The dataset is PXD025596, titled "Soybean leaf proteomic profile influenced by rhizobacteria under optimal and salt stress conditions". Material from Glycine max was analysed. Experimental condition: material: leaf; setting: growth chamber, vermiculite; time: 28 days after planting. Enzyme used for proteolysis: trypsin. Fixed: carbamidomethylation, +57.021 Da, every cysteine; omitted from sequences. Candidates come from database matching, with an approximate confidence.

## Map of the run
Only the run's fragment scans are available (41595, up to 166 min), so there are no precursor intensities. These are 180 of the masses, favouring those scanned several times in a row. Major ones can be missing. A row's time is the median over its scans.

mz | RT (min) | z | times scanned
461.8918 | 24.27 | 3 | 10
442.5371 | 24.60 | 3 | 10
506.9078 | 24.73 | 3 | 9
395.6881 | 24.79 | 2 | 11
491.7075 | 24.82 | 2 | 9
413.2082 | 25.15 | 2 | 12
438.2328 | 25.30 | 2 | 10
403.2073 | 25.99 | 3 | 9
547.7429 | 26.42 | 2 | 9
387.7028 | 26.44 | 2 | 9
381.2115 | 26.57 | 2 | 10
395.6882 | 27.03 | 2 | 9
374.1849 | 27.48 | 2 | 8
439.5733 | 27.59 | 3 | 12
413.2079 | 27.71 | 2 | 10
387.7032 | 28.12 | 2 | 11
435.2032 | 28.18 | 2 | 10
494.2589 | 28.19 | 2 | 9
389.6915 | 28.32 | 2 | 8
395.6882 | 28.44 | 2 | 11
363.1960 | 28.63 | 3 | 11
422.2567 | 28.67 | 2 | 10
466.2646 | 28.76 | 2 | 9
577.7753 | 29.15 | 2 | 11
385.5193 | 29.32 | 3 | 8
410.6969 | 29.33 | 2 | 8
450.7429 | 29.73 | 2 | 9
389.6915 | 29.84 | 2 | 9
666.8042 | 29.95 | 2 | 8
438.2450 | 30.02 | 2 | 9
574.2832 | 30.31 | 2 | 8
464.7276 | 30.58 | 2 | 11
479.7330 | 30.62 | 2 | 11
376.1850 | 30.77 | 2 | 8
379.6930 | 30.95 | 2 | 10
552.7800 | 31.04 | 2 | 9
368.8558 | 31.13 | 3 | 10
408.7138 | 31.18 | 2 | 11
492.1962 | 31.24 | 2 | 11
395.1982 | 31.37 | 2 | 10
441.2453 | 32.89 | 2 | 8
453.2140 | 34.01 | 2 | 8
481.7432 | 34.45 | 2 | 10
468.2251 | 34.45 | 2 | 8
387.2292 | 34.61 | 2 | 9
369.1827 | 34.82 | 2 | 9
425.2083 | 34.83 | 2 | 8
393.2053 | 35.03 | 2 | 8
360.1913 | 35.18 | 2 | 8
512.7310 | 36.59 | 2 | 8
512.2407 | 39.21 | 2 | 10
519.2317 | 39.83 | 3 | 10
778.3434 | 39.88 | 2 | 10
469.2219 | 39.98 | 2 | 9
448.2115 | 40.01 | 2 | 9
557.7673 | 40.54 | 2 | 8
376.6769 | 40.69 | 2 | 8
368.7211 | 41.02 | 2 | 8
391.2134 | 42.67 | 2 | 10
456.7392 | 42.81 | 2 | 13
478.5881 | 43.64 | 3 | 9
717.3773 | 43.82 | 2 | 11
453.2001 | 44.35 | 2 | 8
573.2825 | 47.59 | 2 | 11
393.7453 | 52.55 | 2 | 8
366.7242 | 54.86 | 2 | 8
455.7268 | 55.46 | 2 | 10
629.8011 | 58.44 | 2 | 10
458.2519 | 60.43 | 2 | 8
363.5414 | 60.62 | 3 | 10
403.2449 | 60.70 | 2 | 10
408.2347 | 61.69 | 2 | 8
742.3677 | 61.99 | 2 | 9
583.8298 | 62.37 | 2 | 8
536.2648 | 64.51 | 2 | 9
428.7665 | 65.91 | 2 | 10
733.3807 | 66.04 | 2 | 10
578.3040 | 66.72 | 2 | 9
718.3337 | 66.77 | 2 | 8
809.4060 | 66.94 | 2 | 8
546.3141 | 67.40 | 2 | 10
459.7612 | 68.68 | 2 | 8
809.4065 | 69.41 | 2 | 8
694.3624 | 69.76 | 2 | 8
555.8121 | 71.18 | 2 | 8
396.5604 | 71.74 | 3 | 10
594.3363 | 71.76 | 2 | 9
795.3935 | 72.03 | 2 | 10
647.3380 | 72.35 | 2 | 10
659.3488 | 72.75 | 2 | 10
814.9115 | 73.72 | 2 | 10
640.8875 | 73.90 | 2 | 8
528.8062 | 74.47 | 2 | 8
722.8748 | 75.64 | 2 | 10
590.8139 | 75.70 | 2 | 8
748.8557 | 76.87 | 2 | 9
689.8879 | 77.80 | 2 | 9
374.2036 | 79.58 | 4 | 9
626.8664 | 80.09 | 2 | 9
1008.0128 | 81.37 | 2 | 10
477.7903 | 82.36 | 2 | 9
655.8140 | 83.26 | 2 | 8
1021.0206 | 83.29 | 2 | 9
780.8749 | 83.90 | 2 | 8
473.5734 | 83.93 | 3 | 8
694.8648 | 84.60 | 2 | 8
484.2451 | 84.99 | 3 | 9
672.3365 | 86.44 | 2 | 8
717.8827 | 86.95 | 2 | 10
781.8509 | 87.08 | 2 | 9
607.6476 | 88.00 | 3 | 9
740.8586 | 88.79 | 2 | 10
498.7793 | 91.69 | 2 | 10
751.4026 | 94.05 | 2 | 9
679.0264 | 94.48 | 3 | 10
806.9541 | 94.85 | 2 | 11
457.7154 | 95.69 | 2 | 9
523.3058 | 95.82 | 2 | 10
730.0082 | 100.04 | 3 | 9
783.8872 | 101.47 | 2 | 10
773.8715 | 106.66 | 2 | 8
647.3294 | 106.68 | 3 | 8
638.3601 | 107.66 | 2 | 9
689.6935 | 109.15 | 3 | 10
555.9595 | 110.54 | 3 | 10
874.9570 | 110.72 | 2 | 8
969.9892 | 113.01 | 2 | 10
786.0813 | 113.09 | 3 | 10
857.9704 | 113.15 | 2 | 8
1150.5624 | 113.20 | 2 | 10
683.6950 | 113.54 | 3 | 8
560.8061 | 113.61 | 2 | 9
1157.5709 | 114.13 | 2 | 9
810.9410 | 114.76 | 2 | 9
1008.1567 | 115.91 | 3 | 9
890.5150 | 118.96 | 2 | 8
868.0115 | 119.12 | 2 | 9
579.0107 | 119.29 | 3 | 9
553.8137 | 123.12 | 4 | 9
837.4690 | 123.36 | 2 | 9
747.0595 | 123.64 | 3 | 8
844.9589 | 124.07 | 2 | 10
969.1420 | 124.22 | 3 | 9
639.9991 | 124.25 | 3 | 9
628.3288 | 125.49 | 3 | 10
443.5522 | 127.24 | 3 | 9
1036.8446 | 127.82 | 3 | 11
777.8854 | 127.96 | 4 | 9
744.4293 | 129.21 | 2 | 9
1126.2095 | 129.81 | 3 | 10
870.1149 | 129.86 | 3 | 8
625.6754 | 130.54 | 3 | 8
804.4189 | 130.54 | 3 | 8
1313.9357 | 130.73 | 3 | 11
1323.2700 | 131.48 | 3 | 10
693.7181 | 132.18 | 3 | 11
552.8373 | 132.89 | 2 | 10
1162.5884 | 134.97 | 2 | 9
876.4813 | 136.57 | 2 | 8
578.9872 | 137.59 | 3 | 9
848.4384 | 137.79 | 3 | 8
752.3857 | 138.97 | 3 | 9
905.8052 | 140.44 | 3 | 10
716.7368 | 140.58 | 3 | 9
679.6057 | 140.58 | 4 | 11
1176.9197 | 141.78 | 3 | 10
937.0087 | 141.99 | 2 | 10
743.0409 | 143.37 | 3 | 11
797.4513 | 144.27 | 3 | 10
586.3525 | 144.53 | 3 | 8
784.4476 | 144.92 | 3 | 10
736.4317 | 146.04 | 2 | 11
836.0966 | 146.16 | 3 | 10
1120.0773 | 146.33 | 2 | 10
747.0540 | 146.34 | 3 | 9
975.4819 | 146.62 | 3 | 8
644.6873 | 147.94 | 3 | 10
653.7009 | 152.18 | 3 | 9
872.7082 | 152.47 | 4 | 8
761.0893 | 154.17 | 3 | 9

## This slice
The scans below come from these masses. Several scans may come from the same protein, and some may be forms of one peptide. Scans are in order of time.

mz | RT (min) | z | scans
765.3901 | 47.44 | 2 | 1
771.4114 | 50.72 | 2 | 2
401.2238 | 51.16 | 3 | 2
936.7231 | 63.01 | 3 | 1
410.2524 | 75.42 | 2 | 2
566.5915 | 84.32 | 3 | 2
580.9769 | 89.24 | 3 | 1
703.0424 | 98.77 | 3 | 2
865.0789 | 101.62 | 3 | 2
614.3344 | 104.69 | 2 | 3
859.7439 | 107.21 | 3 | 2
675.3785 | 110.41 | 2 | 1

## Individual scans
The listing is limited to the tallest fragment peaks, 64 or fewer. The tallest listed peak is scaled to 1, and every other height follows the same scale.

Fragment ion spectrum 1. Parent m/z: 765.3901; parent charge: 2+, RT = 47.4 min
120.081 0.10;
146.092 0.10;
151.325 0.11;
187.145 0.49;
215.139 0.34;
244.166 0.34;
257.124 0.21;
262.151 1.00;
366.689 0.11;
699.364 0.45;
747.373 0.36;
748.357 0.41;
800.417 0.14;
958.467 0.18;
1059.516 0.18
Assignment: TIQQTGTTPSAAEPK - probable
Protein: AIG1-type G domain-containing protein (LOC100776898, I1LIY4)
Assigned peaks: 187.145 is a2, 699.364 is y7, 244.166 is y2, 215.139 is b2, 257.124 is int. QQ, 958.467 is y10, 1059.516 is y11, 800.417 is y8

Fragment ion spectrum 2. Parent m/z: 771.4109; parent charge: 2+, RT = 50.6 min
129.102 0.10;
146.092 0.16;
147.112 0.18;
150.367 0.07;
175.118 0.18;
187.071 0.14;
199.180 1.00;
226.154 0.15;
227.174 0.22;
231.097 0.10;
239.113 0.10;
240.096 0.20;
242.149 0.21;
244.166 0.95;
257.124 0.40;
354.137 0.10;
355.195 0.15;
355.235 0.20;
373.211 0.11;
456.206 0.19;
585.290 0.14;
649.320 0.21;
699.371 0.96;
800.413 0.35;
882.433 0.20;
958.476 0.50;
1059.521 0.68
Assignment: IIQQTGTTPSAAEPK - secure
Protein: AIG1-type G domain-containing protein (LOC100776898, I1LIY4)
Assigned peaks: 199.180 is a2, 699.371 is y7, 244.166 is y2, 1059.521 is y11, 958.476 is y10, 257.124 is int. QQ, 800.413 is y8, 227.174 is b2, 649.320 is y13-H2O²⁺, 242.149 is int. IQ, 355.235 is b3, 456.206 is int. PSAAE, 147.112 is y1, 226.154 is y2-H2O, 355.195 is y3-H2O, 585.290 is y6-NH3, 373.211 is y3, 129.102 is y1-H2O

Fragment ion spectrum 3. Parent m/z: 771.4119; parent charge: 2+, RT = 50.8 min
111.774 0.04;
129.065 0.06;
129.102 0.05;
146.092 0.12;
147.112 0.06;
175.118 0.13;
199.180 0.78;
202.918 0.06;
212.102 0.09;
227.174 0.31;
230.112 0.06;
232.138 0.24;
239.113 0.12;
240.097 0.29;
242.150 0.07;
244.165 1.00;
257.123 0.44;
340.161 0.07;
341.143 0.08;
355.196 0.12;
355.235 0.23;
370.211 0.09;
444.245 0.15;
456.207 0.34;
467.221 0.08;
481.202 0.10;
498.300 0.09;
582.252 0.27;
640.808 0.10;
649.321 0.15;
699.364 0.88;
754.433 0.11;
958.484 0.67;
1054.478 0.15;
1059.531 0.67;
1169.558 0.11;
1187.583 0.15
The same precursor as scan 2 and at about the same time. Recurring here: scan 2's b2, b3, y1, y2, y7, y10 and y11.
Assignment: IIQQTGTTPSAAEPK - secure
Protein: AIG1-type G domain-containing protein (LOC100776898, I1LIY4)
Assigned peaks: 244.165 is y2, 699.364 is y7, 199.180 is a2, 1059.531 is y11, 958.484 is y10, 257.123 is int. QQ, 456.207 is int. PSAAE, 227.174 is b2, 355.235 is b3, 444.245 is y4, 649.321 is y13-H2O²⁺, 1187.583 is y12, 355.196 is y3-H2O, 1169.558 is y12-H2O, 212.102 is int. QT-H2O, 242.150 is int. IQ, 230.112 is int. QT, 147.112 is y1, 129.102 is y1-H2O

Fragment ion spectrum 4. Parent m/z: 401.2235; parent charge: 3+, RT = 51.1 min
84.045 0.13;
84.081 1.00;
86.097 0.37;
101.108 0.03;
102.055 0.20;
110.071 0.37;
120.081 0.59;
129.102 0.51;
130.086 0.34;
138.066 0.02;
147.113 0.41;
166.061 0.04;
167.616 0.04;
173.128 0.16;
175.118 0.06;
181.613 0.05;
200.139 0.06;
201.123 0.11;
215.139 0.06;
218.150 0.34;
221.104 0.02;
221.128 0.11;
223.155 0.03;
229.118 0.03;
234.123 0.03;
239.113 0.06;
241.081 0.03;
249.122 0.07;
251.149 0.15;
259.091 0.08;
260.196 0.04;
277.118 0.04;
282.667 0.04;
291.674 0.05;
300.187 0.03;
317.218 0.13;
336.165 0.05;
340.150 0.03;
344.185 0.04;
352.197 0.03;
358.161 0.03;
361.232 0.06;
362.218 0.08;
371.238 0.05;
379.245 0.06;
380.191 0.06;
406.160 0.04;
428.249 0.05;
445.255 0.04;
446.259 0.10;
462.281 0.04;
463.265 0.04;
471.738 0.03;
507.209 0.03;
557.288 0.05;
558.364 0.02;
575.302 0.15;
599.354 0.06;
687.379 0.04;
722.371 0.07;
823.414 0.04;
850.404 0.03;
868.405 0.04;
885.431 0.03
Assignment: KLHTFEEVAK - secure
Protein: Cytochrome b5 heme-binding domain-containing protein (CB5-A2, I1JYL5)
Assigned peaks: 84.081 is imm. K-NH3, 120.081 is imm. F, 129.102 is y1-H2O, 147.113 is y1, 110.071 is imm. H, 86.097 is imm. L/I, 218.150 is y2, 130.086 is y1-NH3, 102.055 is imm. E, 251.149 is int. LH, 575.302 is y5, 317.218 is y3, 84.045 is imm. E-H2O, 201.123 is y2-NH3, 221.128 is int. TF-CO, 446.259 is y4, 259.091 is int. EE, 362.218 is b3-NH3, 249.122 is int. TF, 722.371 is y6, 239.113 is int. HT, 379.245 is b3, 361.232 is b3-H2O, 200.139 is y2-H2O, 557.288 is y5-H2O, 181.613 is b3-NH3²⁺, 428.249 is y4-H2O, 463.265 is b4-NH3, 406.160 is int. FEE, 462.281 is b4-H2O, 823.414 is y7, 277.118 is int. FE, 358.161 is int. EEV, 101.108 is a1, 241.081 is int. EE-H2O, 229.118 is int. EV, 352.197 is int. LHT, 471.738 is y8-H2O²⁺, 340.150 is int. EEV-H2O, 223.155 is int. LH-CO, 507.209 is int. TFEE, 221.104 is int. HT-H2O

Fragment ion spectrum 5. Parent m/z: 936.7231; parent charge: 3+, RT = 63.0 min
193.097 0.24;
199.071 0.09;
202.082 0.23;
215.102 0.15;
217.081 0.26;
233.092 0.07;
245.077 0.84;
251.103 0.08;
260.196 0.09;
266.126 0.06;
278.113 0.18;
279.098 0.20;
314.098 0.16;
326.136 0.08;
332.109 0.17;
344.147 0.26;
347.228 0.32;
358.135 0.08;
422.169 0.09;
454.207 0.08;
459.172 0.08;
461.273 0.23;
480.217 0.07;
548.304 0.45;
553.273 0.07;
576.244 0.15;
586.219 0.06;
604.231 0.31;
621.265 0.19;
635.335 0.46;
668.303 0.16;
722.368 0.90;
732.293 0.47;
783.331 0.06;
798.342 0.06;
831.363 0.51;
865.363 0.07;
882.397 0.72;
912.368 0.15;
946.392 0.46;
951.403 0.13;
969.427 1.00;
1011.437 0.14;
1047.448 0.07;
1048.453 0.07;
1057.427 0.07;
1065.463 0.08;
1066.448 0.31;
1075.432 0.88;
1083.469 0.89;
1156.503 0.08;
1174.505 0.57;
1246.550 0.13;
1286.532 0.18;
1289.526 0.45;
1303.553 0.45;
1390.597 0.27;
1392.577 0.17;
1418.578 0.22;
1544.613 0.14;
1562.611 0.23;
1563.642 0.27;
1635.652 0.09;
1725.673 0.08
Assignment: YDSTHQVDEVDESGYNSCSSSNSIK - secure
Protein: Phytocyanin domain-containing protein (LOC100789844, A0A0R0KHF0)
Assigned peaks: 969.427 is y9, 722.368 is y7, 1083.469 is y10, 1075.432 is b9, 245.077 is int. DE, 882.397 is y8, 1174.505 is b10, 831.363 is b7, 732.293 is b6, 635.335 is y6, 946.392 is b8, 1289.526 is b11, 548.304 is y5, 1303.553 is y12, 347.228 is y3, 1066.448 is y10-NH3, 604.231 is b5, 1390.597 is y13, 217.081 is int. ES, 344.147 is int. VDE, 461.273 is y4, 1562.611 is b14, 202.082 is int. NS, 1418.578 is b12, 279.098 is b2, 278.113 is int. YN, 1286.532 is y12-NH3, 332.109 is int. DES, 314.098 is int. DES-H2O, 215.102 is int. VD, 576.244 is a5, 1544.613 is b14-H2O, 1246.550 is y11, 951.403 is y9-H2O, 260.196 is y2, 199.071 is int. ES-H2O, 422.169 is int. SGYN, 459.172 is int. DEVD, 251.103 is a2, 358.135 is b6-NH3²⁺, 1065.463 is y10-H2O, 454.207 is int. STHQ, 326.136 is int. VDE-H2O, 1156.503 is b10-H2O, 1725.673 is b15, 865.363 is y8-NH3, 1057.427 is b9-H2O, 480.217 is int. HQVD, 586.219 is b5-H2O, 266.126 is int. HQ

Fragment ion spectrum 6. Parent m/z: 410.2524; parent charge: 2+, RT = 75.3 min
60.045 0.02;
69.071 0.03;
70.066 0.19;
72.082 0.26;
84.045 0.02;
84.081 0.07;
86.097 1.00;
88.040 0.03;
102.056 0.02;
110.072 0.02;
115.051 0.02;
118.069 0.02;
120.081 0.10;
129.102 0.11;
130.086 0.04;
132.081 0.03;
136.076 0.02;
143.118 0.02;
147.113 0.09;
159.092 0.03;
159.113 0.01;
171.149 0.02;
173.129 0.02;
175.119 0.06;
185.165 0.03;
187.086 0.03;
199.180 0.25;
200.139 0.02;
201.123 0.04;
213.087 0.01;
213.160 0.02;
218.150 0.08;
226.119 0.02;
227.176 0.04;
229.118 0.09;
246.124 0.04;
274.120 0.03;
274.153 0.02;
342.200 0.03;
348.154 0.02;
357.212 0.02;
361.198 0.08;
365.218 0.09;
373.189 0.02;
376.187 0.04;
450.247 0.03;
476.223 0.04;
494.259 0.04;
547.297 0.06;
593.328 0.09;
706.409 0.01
Assignment: IIVEFAK - secure
Protein: Uncharacterized protein (LOC100813237, I1JPG4)
Assigned peaks: 86.097 is imm. L/I, 72.082 is imm. V, 199.180 is a2, 129.102 is y1-H2O, 120.081 is imm. F, 229.118 is int. VE, 593.328 is y5, 147.113 is y1, 365.218 is y3, 218.150 is y2, 84.081 is imm. K-NH3, 130.086 is y1-NH3, 376.187 is int. VEF, 227.176 is b2, 201.123 is y2-NH3, 494.259 is y4, 185.165 is int. IV-CO, 342.200 is int. IVE, 84.045 is imm. E-H2O, 213.160 is int. IV, 102.056 is imm. E, 200.139 is y2-H2O, 348.154 is int. EFA, 706.409 is y6

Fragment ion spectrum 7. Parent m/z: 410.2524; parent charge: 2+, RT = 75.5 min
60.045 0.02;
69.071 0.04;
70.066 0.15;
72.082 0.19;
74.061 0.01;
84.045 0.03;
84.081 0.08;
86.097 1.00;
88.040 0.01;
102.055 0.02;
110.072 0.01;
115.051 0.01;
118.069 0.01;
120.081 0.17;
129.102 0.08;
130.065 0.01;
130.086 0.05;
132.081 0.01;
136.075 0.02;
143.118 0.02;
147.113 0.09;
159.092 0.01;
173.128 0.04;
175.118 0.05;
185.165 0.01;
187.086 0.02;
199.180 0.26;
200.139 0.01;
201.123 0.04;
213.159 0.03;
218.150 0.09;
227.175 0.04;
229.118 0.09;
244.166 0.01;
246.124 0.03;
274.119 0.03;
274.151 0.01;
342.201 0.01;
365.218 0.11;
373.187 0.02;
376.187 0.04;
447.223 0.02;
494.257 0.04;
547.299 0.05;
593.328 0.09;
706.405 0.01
The same precursor as scan 6 and at about the same time. The peaks in common include scan 6's b2, y1, y2, y3, y4, y5 and y6.
Assignment: IIVEFAK - secure
Protein: Uncharacterized protein (LOC100813237, I1JPG4)
Assigned peaks: 86.097 is imm. L/I, 199.180 is a2, 72.082 is imm. V, 120.081 is imm. F, 365.218 is y3, 229.118 is int. VE, 218.150 is y2, 147.113 is y1, 593.328 is y5, 129.102 is y1-H2O, 84.081 is imm. K-NH3, 130.086 is y1-NH3, 201.123 is y2-NH3, 227.175 is b2, 494.257 is y4, 376.187 is int. VEF, 84.045 is imm. E-H2O, 213.159 is int. IV, 102.055 is imm. E, 447.223 is int. VEFA, 185.165 is int. IV-CO, 200.139 is y2-H2O, 342.201 is int. IVE, 706.405 is y6

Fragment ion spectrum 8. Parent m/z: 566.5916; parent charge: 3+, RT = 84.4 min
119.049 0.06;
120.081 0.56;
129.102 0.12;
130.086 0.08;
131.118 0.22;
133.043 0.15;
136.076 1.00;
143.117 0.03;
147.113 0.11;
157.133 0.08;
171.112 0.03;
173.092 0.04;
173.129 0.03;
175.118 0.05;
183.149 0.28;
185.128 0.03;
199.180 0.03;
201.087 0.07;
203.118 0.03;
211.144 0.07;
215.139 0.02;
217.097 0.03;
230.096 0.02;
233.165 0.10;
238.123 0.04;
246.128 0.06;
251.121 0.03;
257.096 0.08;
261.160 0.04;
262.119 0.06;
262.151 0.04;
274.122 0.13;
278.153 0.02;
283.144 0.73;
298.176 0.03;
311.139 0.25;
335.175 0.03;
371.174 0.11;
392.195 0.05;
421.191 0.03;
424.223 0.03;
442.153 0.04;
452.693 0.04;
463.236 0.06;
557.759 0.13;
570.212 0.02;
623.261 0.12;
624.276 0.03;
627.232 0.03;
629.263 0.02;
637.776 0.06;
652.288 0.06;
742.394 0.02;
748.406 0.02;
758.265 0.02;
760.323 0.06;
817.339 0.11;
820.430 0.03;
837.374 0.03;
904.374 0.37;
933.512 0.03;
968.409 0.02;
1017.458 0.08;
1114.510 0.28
Assignment: YFLCPISGHCAGGMK - secure
Protein: Phytocyanin domain-containing protein (LOC100789844, A0A0R0KHF0)
Assigned peaks: 136.076 is imm. Y, 283.144 is a2, 120.081 is imm. F, 904.374 is y9, 183.149 is int. PI-CO, 1114.510 is y11, 311.139 is b2, 133.043 is imm. C(cam), 557.759 is y11²⁺, 274.122 is int. LC, 129.102 is y1-H2O, 623.261 is y6, 371.174 is int. LCP, 817.339 is y8, 147.113 is y1, 233.165 is int. FL-CO, 1017.458 is y10, 130.086 is y1-NH3, 211.144 is int. PI, 246.128 is int. LC-CO, 760.323 is y7, 463.236 is y5, 637.776 is y12²⁺, 652.288 is int. PISGHC, 392.195 is y4, 452.693 is y9²⁺, 261.160 is int. FL, 442.153 is int. SGHC, 424.223 is b3, 298.176 is int. PIS, 335.175 is y3, 421.191 is int. FLC, 278.153 is y2, 629.263 is y12-NH3²⁺

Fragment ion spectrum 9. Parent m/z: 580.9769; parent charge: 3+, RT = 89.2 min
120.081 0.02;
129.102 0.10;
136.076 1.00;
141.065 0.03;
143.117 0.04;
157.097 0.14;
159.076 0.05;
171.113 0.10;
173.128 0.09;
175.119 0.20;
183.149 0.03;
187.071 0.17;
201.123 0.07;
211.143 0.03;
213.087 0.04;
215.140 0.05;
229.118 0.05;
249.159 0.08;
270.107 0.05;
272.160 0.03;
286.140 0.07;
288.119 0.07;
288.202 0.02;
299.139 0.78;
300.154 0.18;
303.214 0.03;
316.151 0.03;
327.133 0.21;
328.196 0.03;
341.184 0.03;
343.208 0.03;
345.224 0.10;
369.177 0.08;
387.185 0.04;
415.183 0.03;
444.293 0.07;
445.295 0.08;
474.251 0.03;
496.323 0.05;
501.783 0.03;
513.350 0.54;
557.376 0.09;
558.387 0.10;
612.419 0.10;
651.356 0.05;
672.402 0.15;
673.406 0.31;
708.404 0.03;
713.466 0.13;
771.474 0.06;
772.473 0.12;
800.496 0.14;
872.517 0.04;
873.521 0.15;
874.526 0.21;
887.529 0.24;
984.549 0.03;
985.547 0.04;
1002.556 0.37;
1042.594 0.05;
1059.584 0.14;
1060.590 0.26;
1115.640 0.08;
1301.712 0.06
Assignment: YYIGEIDSSTVPLKR - secure
Protein: Cytochrome b5 heme-binding domain-containing protein (CB5-A2, I1JYL5)
Assigned peaks: 136.076 is imm. Y, 299.139 is a2, 513.350 is y4, 1002.556 is y9, 887.529 is y8, 327.133 is b2, 175.119 is y1, 300.154 is int. IGE, 187.071 is int. GE, 800.496 is y7, 713.466 is y6, 171.113 is int. IG, 612.419 is y5, 173.128 is int. TV-CO, 1115.640 is y10, 201.123 is int. TV, 1301.712 is y12, 229.118 is int. ID, 651.356 is y12²⁺, 159.076 is int. GE-CO, 496.323 is y4-NH3, 143.117 is int. IG-CO, 316.151 is int. IDS, 415.183 is int. GEID, 984.549 is y9-H2O, 183.149 is int. PL-CO, 303.214 is y2, 211.143 is int. PL, 501.783 is y9²⁺

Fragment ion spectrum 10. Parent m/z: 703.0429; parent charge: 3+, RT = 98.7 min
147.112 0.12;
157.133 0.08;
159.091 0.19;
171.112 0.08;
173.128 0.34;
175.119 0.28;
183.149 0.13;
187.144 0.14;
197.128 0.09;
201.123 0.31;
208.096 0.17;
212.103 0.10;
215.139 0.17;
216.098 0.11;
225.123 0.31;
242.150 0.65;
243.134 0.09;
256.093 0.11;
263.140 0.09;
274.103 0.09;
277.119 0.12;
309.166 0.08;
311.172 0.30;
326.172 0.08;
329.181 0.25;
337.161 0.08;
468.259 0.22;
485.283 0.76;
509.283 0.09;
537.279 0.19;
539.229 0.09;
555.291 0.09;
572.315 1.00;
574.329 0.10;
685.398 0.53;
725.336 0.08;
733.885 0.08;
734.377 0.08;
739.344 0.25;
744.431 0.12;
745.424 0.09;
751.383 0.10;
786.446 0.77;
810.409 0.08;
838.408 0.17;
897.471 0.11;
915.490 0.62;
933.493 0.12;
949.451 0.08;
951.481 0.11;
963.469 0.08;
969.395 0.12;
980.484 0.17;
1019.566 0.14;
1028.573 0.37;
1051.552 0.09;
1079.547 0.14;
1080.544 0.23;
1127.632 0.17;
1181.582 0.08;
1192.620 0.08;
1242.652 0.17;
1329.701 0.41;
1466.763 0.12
Assignment: IQSLAGAHSDVLETLSPNVR - secure
Protein: Nucleosome assembly protein (C6TKT3)
Assigned peaks: 572.315 is y5, 786.446 is y7, 485.283 is y4, 242.150 is b2, 915.490 is y8, 685.398 is y6, 1329.701 is y12, 1028.573 is y9, 173.128 is int. SL-CO, 201.123 is int. SL, 225.123 is b2-NH3, 311.172 is b3-H2O, 175.119 is y1, 329.181 is b3, 468.259 is y4-NH3, 980.484 is b10, 1127.632 is y10, 215.139 is int. TL, 187.144 is int. TL-CO, 1079.547 is b11, 1466.763 is y13, 933.493 is y18²⁺, 216.098 is int. QS, 897.471 is y8-H2O, 212.103 is int. PN, 197.128 is int. TL-H2O, 243.134 is int. LE, 1051.552 is a11, 555.291 is y5-NH3, 337.161 is int. AGAH, 733.885 is y13²⁺

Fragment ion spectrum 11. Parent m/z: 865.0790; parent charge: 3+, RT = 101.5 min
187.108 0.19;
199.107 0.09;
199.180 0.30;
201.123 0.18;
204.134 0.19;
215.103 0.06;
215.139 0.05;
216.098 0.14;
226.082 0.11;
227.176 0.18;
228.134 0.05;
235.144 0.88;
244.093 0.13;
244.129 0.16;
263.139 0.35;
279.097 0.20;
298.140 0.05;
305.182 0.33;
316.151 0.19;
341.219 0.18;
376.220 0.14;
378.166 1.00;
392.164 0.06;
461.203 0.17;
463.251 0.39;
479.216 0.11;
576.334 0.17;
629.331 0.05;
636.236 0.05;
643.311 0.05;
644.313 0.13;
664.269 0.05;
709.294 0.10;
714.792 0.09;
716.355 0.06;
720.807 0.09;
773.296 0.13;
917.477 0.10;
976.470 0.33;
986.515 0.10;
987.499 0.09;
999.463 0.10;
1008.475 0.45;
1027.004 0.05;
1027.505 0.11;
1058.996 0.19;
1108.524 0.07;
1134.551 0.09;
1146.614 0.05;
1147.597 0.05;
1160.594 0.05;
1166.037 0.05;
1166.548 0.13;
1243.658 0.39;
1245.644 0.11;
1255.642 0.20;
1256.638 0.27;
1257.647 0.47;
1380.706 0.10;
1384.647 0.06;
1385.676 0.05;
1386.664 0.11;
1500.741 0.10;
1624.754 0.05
Assignment: VYDVTPFM(+15.99)EDHPGGDEVLLSATGK - secure
Protein: Cytochrome b5 heme-binding domain-containing protein (CB5-A2, I1JYL5)
Assigned peaks: 378.166 is b3, 235.144 is a2, 1008.475 is y19²⁺, 1243.658 is y13, 463.251 is y5, 263.139 is b2, 305.182 is y3, 976.470 is y19-CH4SO²⁺, 199.180 is int. LL-CO, 279.097 is int. YD, 204.134 is y2, 316.151 is int. DVT, 187.108 is y2-NH3, 1058.996 is y20²⁺, 201.123 is int. VT, 227.176 is int. LL, 576.334 is y6, 376.220 is y4, 1166.548 is y22²⁺+i, 773.296 is int. PFM(+15.99)EDH, 479.216 is int. YDVT, 999.463 is y19-H2O²⁺, 1380.706 is y14, 199.107 is int. TP, 1108.524 is y21²⁺, 392.164 is int. PFM(+15.99), 215.103 is int. DV, 298.140 is int. DVT-H2O, 1624.754 is y16, 1166.037 is y22²⁺, 636.236 is int. PFM(+15.99)ED, 1146.614 is y12

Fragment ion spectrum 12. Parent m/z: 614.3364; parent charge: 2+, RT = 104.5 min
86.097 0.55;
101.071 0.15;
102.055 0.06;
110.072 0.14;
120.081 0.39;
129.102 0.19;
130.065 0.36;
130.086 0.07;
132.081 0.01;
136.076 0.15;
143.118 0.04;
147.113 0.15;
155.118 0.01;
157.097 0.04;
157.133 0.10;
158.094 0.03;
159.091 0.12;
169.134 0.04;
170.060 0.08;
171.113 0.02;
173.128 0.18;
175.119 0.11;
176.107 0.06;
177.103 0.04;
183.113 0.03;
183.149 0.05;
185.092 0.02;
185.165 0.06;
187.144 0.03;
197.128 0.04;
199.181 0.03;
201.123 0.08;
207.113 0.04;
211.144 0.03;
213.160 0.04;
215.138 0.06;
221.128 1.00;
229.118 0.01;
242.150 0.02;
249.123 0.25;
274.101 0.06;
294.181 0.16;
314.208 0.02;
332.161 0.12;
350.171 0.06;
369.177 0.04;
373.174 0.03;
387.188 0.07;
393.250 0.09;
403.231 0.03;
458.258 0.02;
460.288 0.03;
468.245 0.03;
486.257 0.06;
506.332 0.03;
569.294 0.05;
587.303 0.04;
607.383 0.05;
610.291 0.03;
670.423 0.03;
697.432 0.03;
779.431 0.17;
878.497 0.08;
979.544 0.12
Assignment: TFTVGDTLVFK - secure
Protein: Phytocyanin domain-containing protein (LOC100789844, A0A0R0KHF0)
Assigned peaks: 221.128 is a2, 86.097 is imm. L/I, 120.081 is imm. F, 249.123 is b2, 129.102 is y1-H2O, 173.128 is int. TV-CO, 779.431 is y7, 294.181 is y2, 147.113 is y1, 979.544 is y9, 332.161 is b3-H2O, 393.250 is y3, 201.123 is int. TV, 878.497 is y8, 130.086 is y1-NH3, 387.188 is int. GDTL, 185.165 is int. LV-CO, 350.171 is b3, 274.101 is int. GDT, 215.138 is int. TL, 607.383 is y5, 213.160 is int. LV, 197.128 is int. TL-H2O, 157.097 is int. VG, 183.113 is int. TV-H2O, 506.332 is y4, 373.174 is int. TVGD, 187.144 is int. TL-CO, 314.208 is int. TLV

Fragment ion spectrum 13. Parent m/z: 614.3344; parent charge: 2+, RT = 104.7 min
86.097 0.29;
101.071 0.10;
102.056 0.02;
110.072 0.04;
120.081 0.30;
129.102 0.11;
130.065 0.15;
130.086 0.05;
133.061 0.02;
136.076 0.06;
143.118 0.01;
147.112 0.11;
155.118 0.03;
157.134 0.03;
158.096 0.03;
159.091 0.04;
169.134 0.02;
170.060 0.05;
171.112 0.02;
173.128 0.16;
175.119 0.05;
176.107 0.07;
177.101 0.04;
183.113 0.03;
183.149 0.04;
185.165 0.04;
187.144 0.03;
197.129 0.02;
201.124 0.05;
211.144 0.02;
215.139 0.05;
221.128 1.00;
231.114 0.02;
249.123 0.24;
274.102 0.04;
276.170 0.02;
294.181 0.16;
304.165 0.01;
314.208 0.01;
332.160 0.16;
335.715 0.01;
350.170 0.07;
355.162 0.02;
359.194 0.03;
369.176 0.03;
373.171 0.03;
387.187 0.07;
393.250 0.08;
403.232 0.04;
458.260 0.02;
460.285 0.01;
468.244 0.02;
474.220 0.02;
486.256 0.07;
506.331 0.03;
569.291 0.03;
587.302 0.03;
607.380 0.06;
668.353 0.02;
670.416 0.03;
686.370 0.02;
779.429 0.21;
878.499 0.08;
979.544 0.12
The same precursor as scan 12 and at about the same time. Shared peaks include scan 12's y1, y2, y3, y4, y5, y7, y8 and y9.
Assignment: TFTVGDTLVFK - secure
Protein: Phytocyanin domain-containing protein (LOC100789844, A0A0R0KHF0)
Assigned peaks: 221.128 is a2, 120.081 is imm. F, 86.097 is imm. L/I, 249.123 is b2, 779.429 is y7, 173.128 is int. TV-CO, 332.160 is b3-H2O, 294.181 is y2, 979.544 is y9, 129.102 is y1-H2O, 147.112 is y1, 878.499 is y8, 393.250 is y3, 387.187 is int. GDTL, 350.170 is b3, 607.380 is y5, 201.124 is int. TV, 215.139 is int. TL, 130.086 is y1-NH3, 274.102 is int. GDT, 373.171 is int. TVGD, 183.113 is int. TV-H2O, 187.144 is int. TL-CO, 506.331 is y4, 276.170 is y2-H2O, 231.114 is b2-H2O, 197.129 is int. TL-H2O, 314.208 is int. TLV

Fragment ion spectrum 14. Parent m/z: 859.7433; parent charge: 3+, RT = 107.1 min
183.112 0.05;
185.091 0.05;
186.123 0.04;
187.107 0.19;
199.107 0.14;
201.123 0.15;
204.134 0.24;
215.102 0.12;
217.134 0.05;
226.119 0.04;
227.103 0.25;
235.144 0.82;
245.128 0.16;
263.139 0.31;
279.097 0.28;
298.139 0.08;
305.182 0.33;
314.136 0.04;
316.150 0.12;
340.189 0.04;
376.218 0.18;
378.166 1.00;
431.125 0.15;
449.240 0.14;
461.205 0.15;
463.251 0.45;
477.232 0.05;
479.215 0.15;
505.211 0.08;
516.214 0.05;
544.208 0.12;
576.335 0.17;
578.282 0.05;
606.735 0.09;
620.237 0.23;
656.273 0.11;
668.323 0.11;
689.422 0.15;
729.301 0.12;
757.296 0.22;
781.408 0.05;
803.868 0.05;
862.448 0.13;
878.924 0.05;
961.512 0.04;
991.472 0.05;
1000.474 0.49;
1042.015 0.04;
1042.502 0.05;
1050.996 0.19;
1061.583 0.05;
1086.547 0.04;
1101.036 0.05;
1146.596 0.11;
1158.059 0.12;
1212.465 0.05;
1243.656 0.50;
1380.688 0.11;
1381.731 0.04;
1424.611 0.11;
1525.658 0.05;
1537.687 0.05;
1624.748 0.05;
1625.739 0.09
Against scan 11, this peptide measures about 16.01 Da lighter. Recurring here: scan 11's b3, y2, y3, y4, y5, y6, y12 and y13. Shifted by that mass, divided by the ion's charge: that scan's y19²⁺ to 1000.474, y20²⁺ to 1050.996.
Assignment: VYDVTPFMEDHPGGDEVLLSATGK - secure
Protein: Cytochrome b5 heme-binding domain-containing protein (CB5-A2, I1JYL5)
Assigned peaks: 378.166 is b3, 235.144 is a2, 1243.656 is y13, 1000.474 is y19²⁺, 463.251 is y5, 305.182 is y3, 263.139 is b2, 279.097 is int. YD, 204.134 is y2, 620.237 is int. PFMED, 757.296 is int. PFMEDH, 187.107 is y2-NH3, 1050.996 is y20²⁺, 376.218 is y4, 576.335 is y6, 245.128 is b2-H2O, 689.422 is y7, 479.215 is int. YDVT, 201.123 is int. VT, 199.107 is int. TP, 449.240 is a4, 316.150 is int. DVT, 215.102 is int. DV, 1146.596 is y12, 298.139 is int. DVT-H2O, 505.211 is int. PFME, 477.232 is b4, 578.282 is b5, 991.472 is y19-H2O²⁺, 183.112 is int. VT-H2O, 186.123 is y2-H2O

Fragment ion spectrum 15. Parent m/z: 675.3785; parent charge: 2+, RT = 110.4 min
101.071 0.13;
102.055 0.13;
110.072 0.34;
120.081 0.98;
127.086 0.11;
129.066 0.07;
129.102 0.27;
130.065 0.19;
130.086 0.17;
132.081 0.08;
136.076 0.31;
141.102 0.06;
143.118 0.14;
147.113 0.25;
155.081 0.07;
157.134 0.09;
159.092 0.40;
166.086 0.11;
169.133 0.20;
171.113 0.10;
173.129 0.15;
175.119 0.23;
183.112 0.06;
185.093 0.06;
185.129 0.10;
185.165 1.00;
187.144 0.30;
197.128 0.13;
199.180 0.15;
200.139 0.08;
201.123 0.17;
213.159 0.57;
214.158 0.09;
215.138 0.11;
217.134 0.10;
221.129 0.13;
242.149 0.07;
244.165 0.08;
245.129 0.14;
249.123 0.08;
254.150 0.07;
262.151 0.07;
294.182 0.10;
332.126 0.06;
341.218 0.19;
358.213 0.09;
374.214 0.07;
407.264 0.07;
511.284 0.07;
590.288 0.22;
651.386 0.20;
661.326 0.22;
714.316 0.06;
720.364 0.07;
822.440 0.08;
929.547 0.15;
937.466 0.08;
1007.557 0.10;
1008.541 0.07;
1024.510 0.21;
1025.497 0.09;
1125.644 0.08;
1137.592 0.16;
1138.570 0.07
Assignment: LVISDGNPFLFK - secure
Protein: Uncharacterized protein (LOC100306233, I1KYX3)
Assigned peaks: 185.165 is a2, 120.081 is imm. F, 213.159 is b2, 129.102 is y1-H2O, 147.113 is y1, 1024.510 is y9, 651.386 is y5, 130.086 is y1-NH3, 1137.592 is y10, 294.182 is y2, 358.213 is int. PFL, 937.466 is y8, 822.440 is y7, 407.264 is y3

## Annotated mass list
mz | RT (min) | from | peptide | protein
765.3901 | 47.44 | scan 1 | TIQQTGTTPSAAEPK | AIG1-type G domain-containing protein (I1LIY4)
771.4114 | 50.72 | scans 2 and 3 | IIQQTGTTPSAAEPK | AIG1-type G domain-containing protein (I1LIY4)
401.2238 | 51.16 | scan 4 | KLHTFEEVAK | CB5-A2
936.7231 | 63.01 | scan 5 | YDSTHQVDEVDESGYNSCSSSNSIK | Phytocyanin domain-containing protein (A0A0R0KHF0)
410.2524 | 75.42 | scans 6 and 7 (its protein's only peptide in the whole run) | IIVEFAK | Uncharacterized protein (I1JPG4) (rests on one peptide)
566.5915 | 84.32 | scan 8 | YFLCPISGHCAGGMK | Phytocyanin domain-containing protein (A0A0R0KHF0)
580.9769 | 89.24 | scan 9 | YYIGEIDSSTVPLKR | CB5-A2
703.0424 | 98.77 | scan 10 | IQSLAGAHSDVLETLSPNVR | Nucleosome assembly protein (C6TKT3)
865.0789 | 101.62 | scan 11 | VYDVTPFM(+15.99)EDHPGGDEVLLSATGK | CB5-A2
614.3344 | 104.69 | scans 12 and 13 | TFTVGDTLVFK | Phytocyanin domain-containing protein (A0A0R0KHF0)
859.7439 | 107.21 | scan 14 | VYDVTPFMEDHPGGDEVLLSATGK | CB5-A2
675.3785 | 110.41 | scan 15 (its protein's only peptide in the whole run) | LVISDGNPFLFK | Uncharacterized protein (I1KYX3) (rests on one peptide)

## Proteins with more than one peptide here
- Scans 1, 2 and 3: 2 peptides of AIG1-type G domain-containing protein (LOC100776898, I1LIY4). These scans cover residues 411-425 and 509-523 of its 1367 residues.
- Scans 4, 9, 11 and 14: 3 peptides of Cytochrome b5 heme-binding domain-containing protein (CB5-A2, I1JYL5). These scans cover residues 12-21, 36-59 and 81-95 of its 140 residues.
- Scans 5, 8, 12 and 13: 3 peptides of Phytocyanin domain-containing protein (LOC100789844, A0A0R0KHF0). These scans cover residues 46-81 and 99-113 of its 187 residues.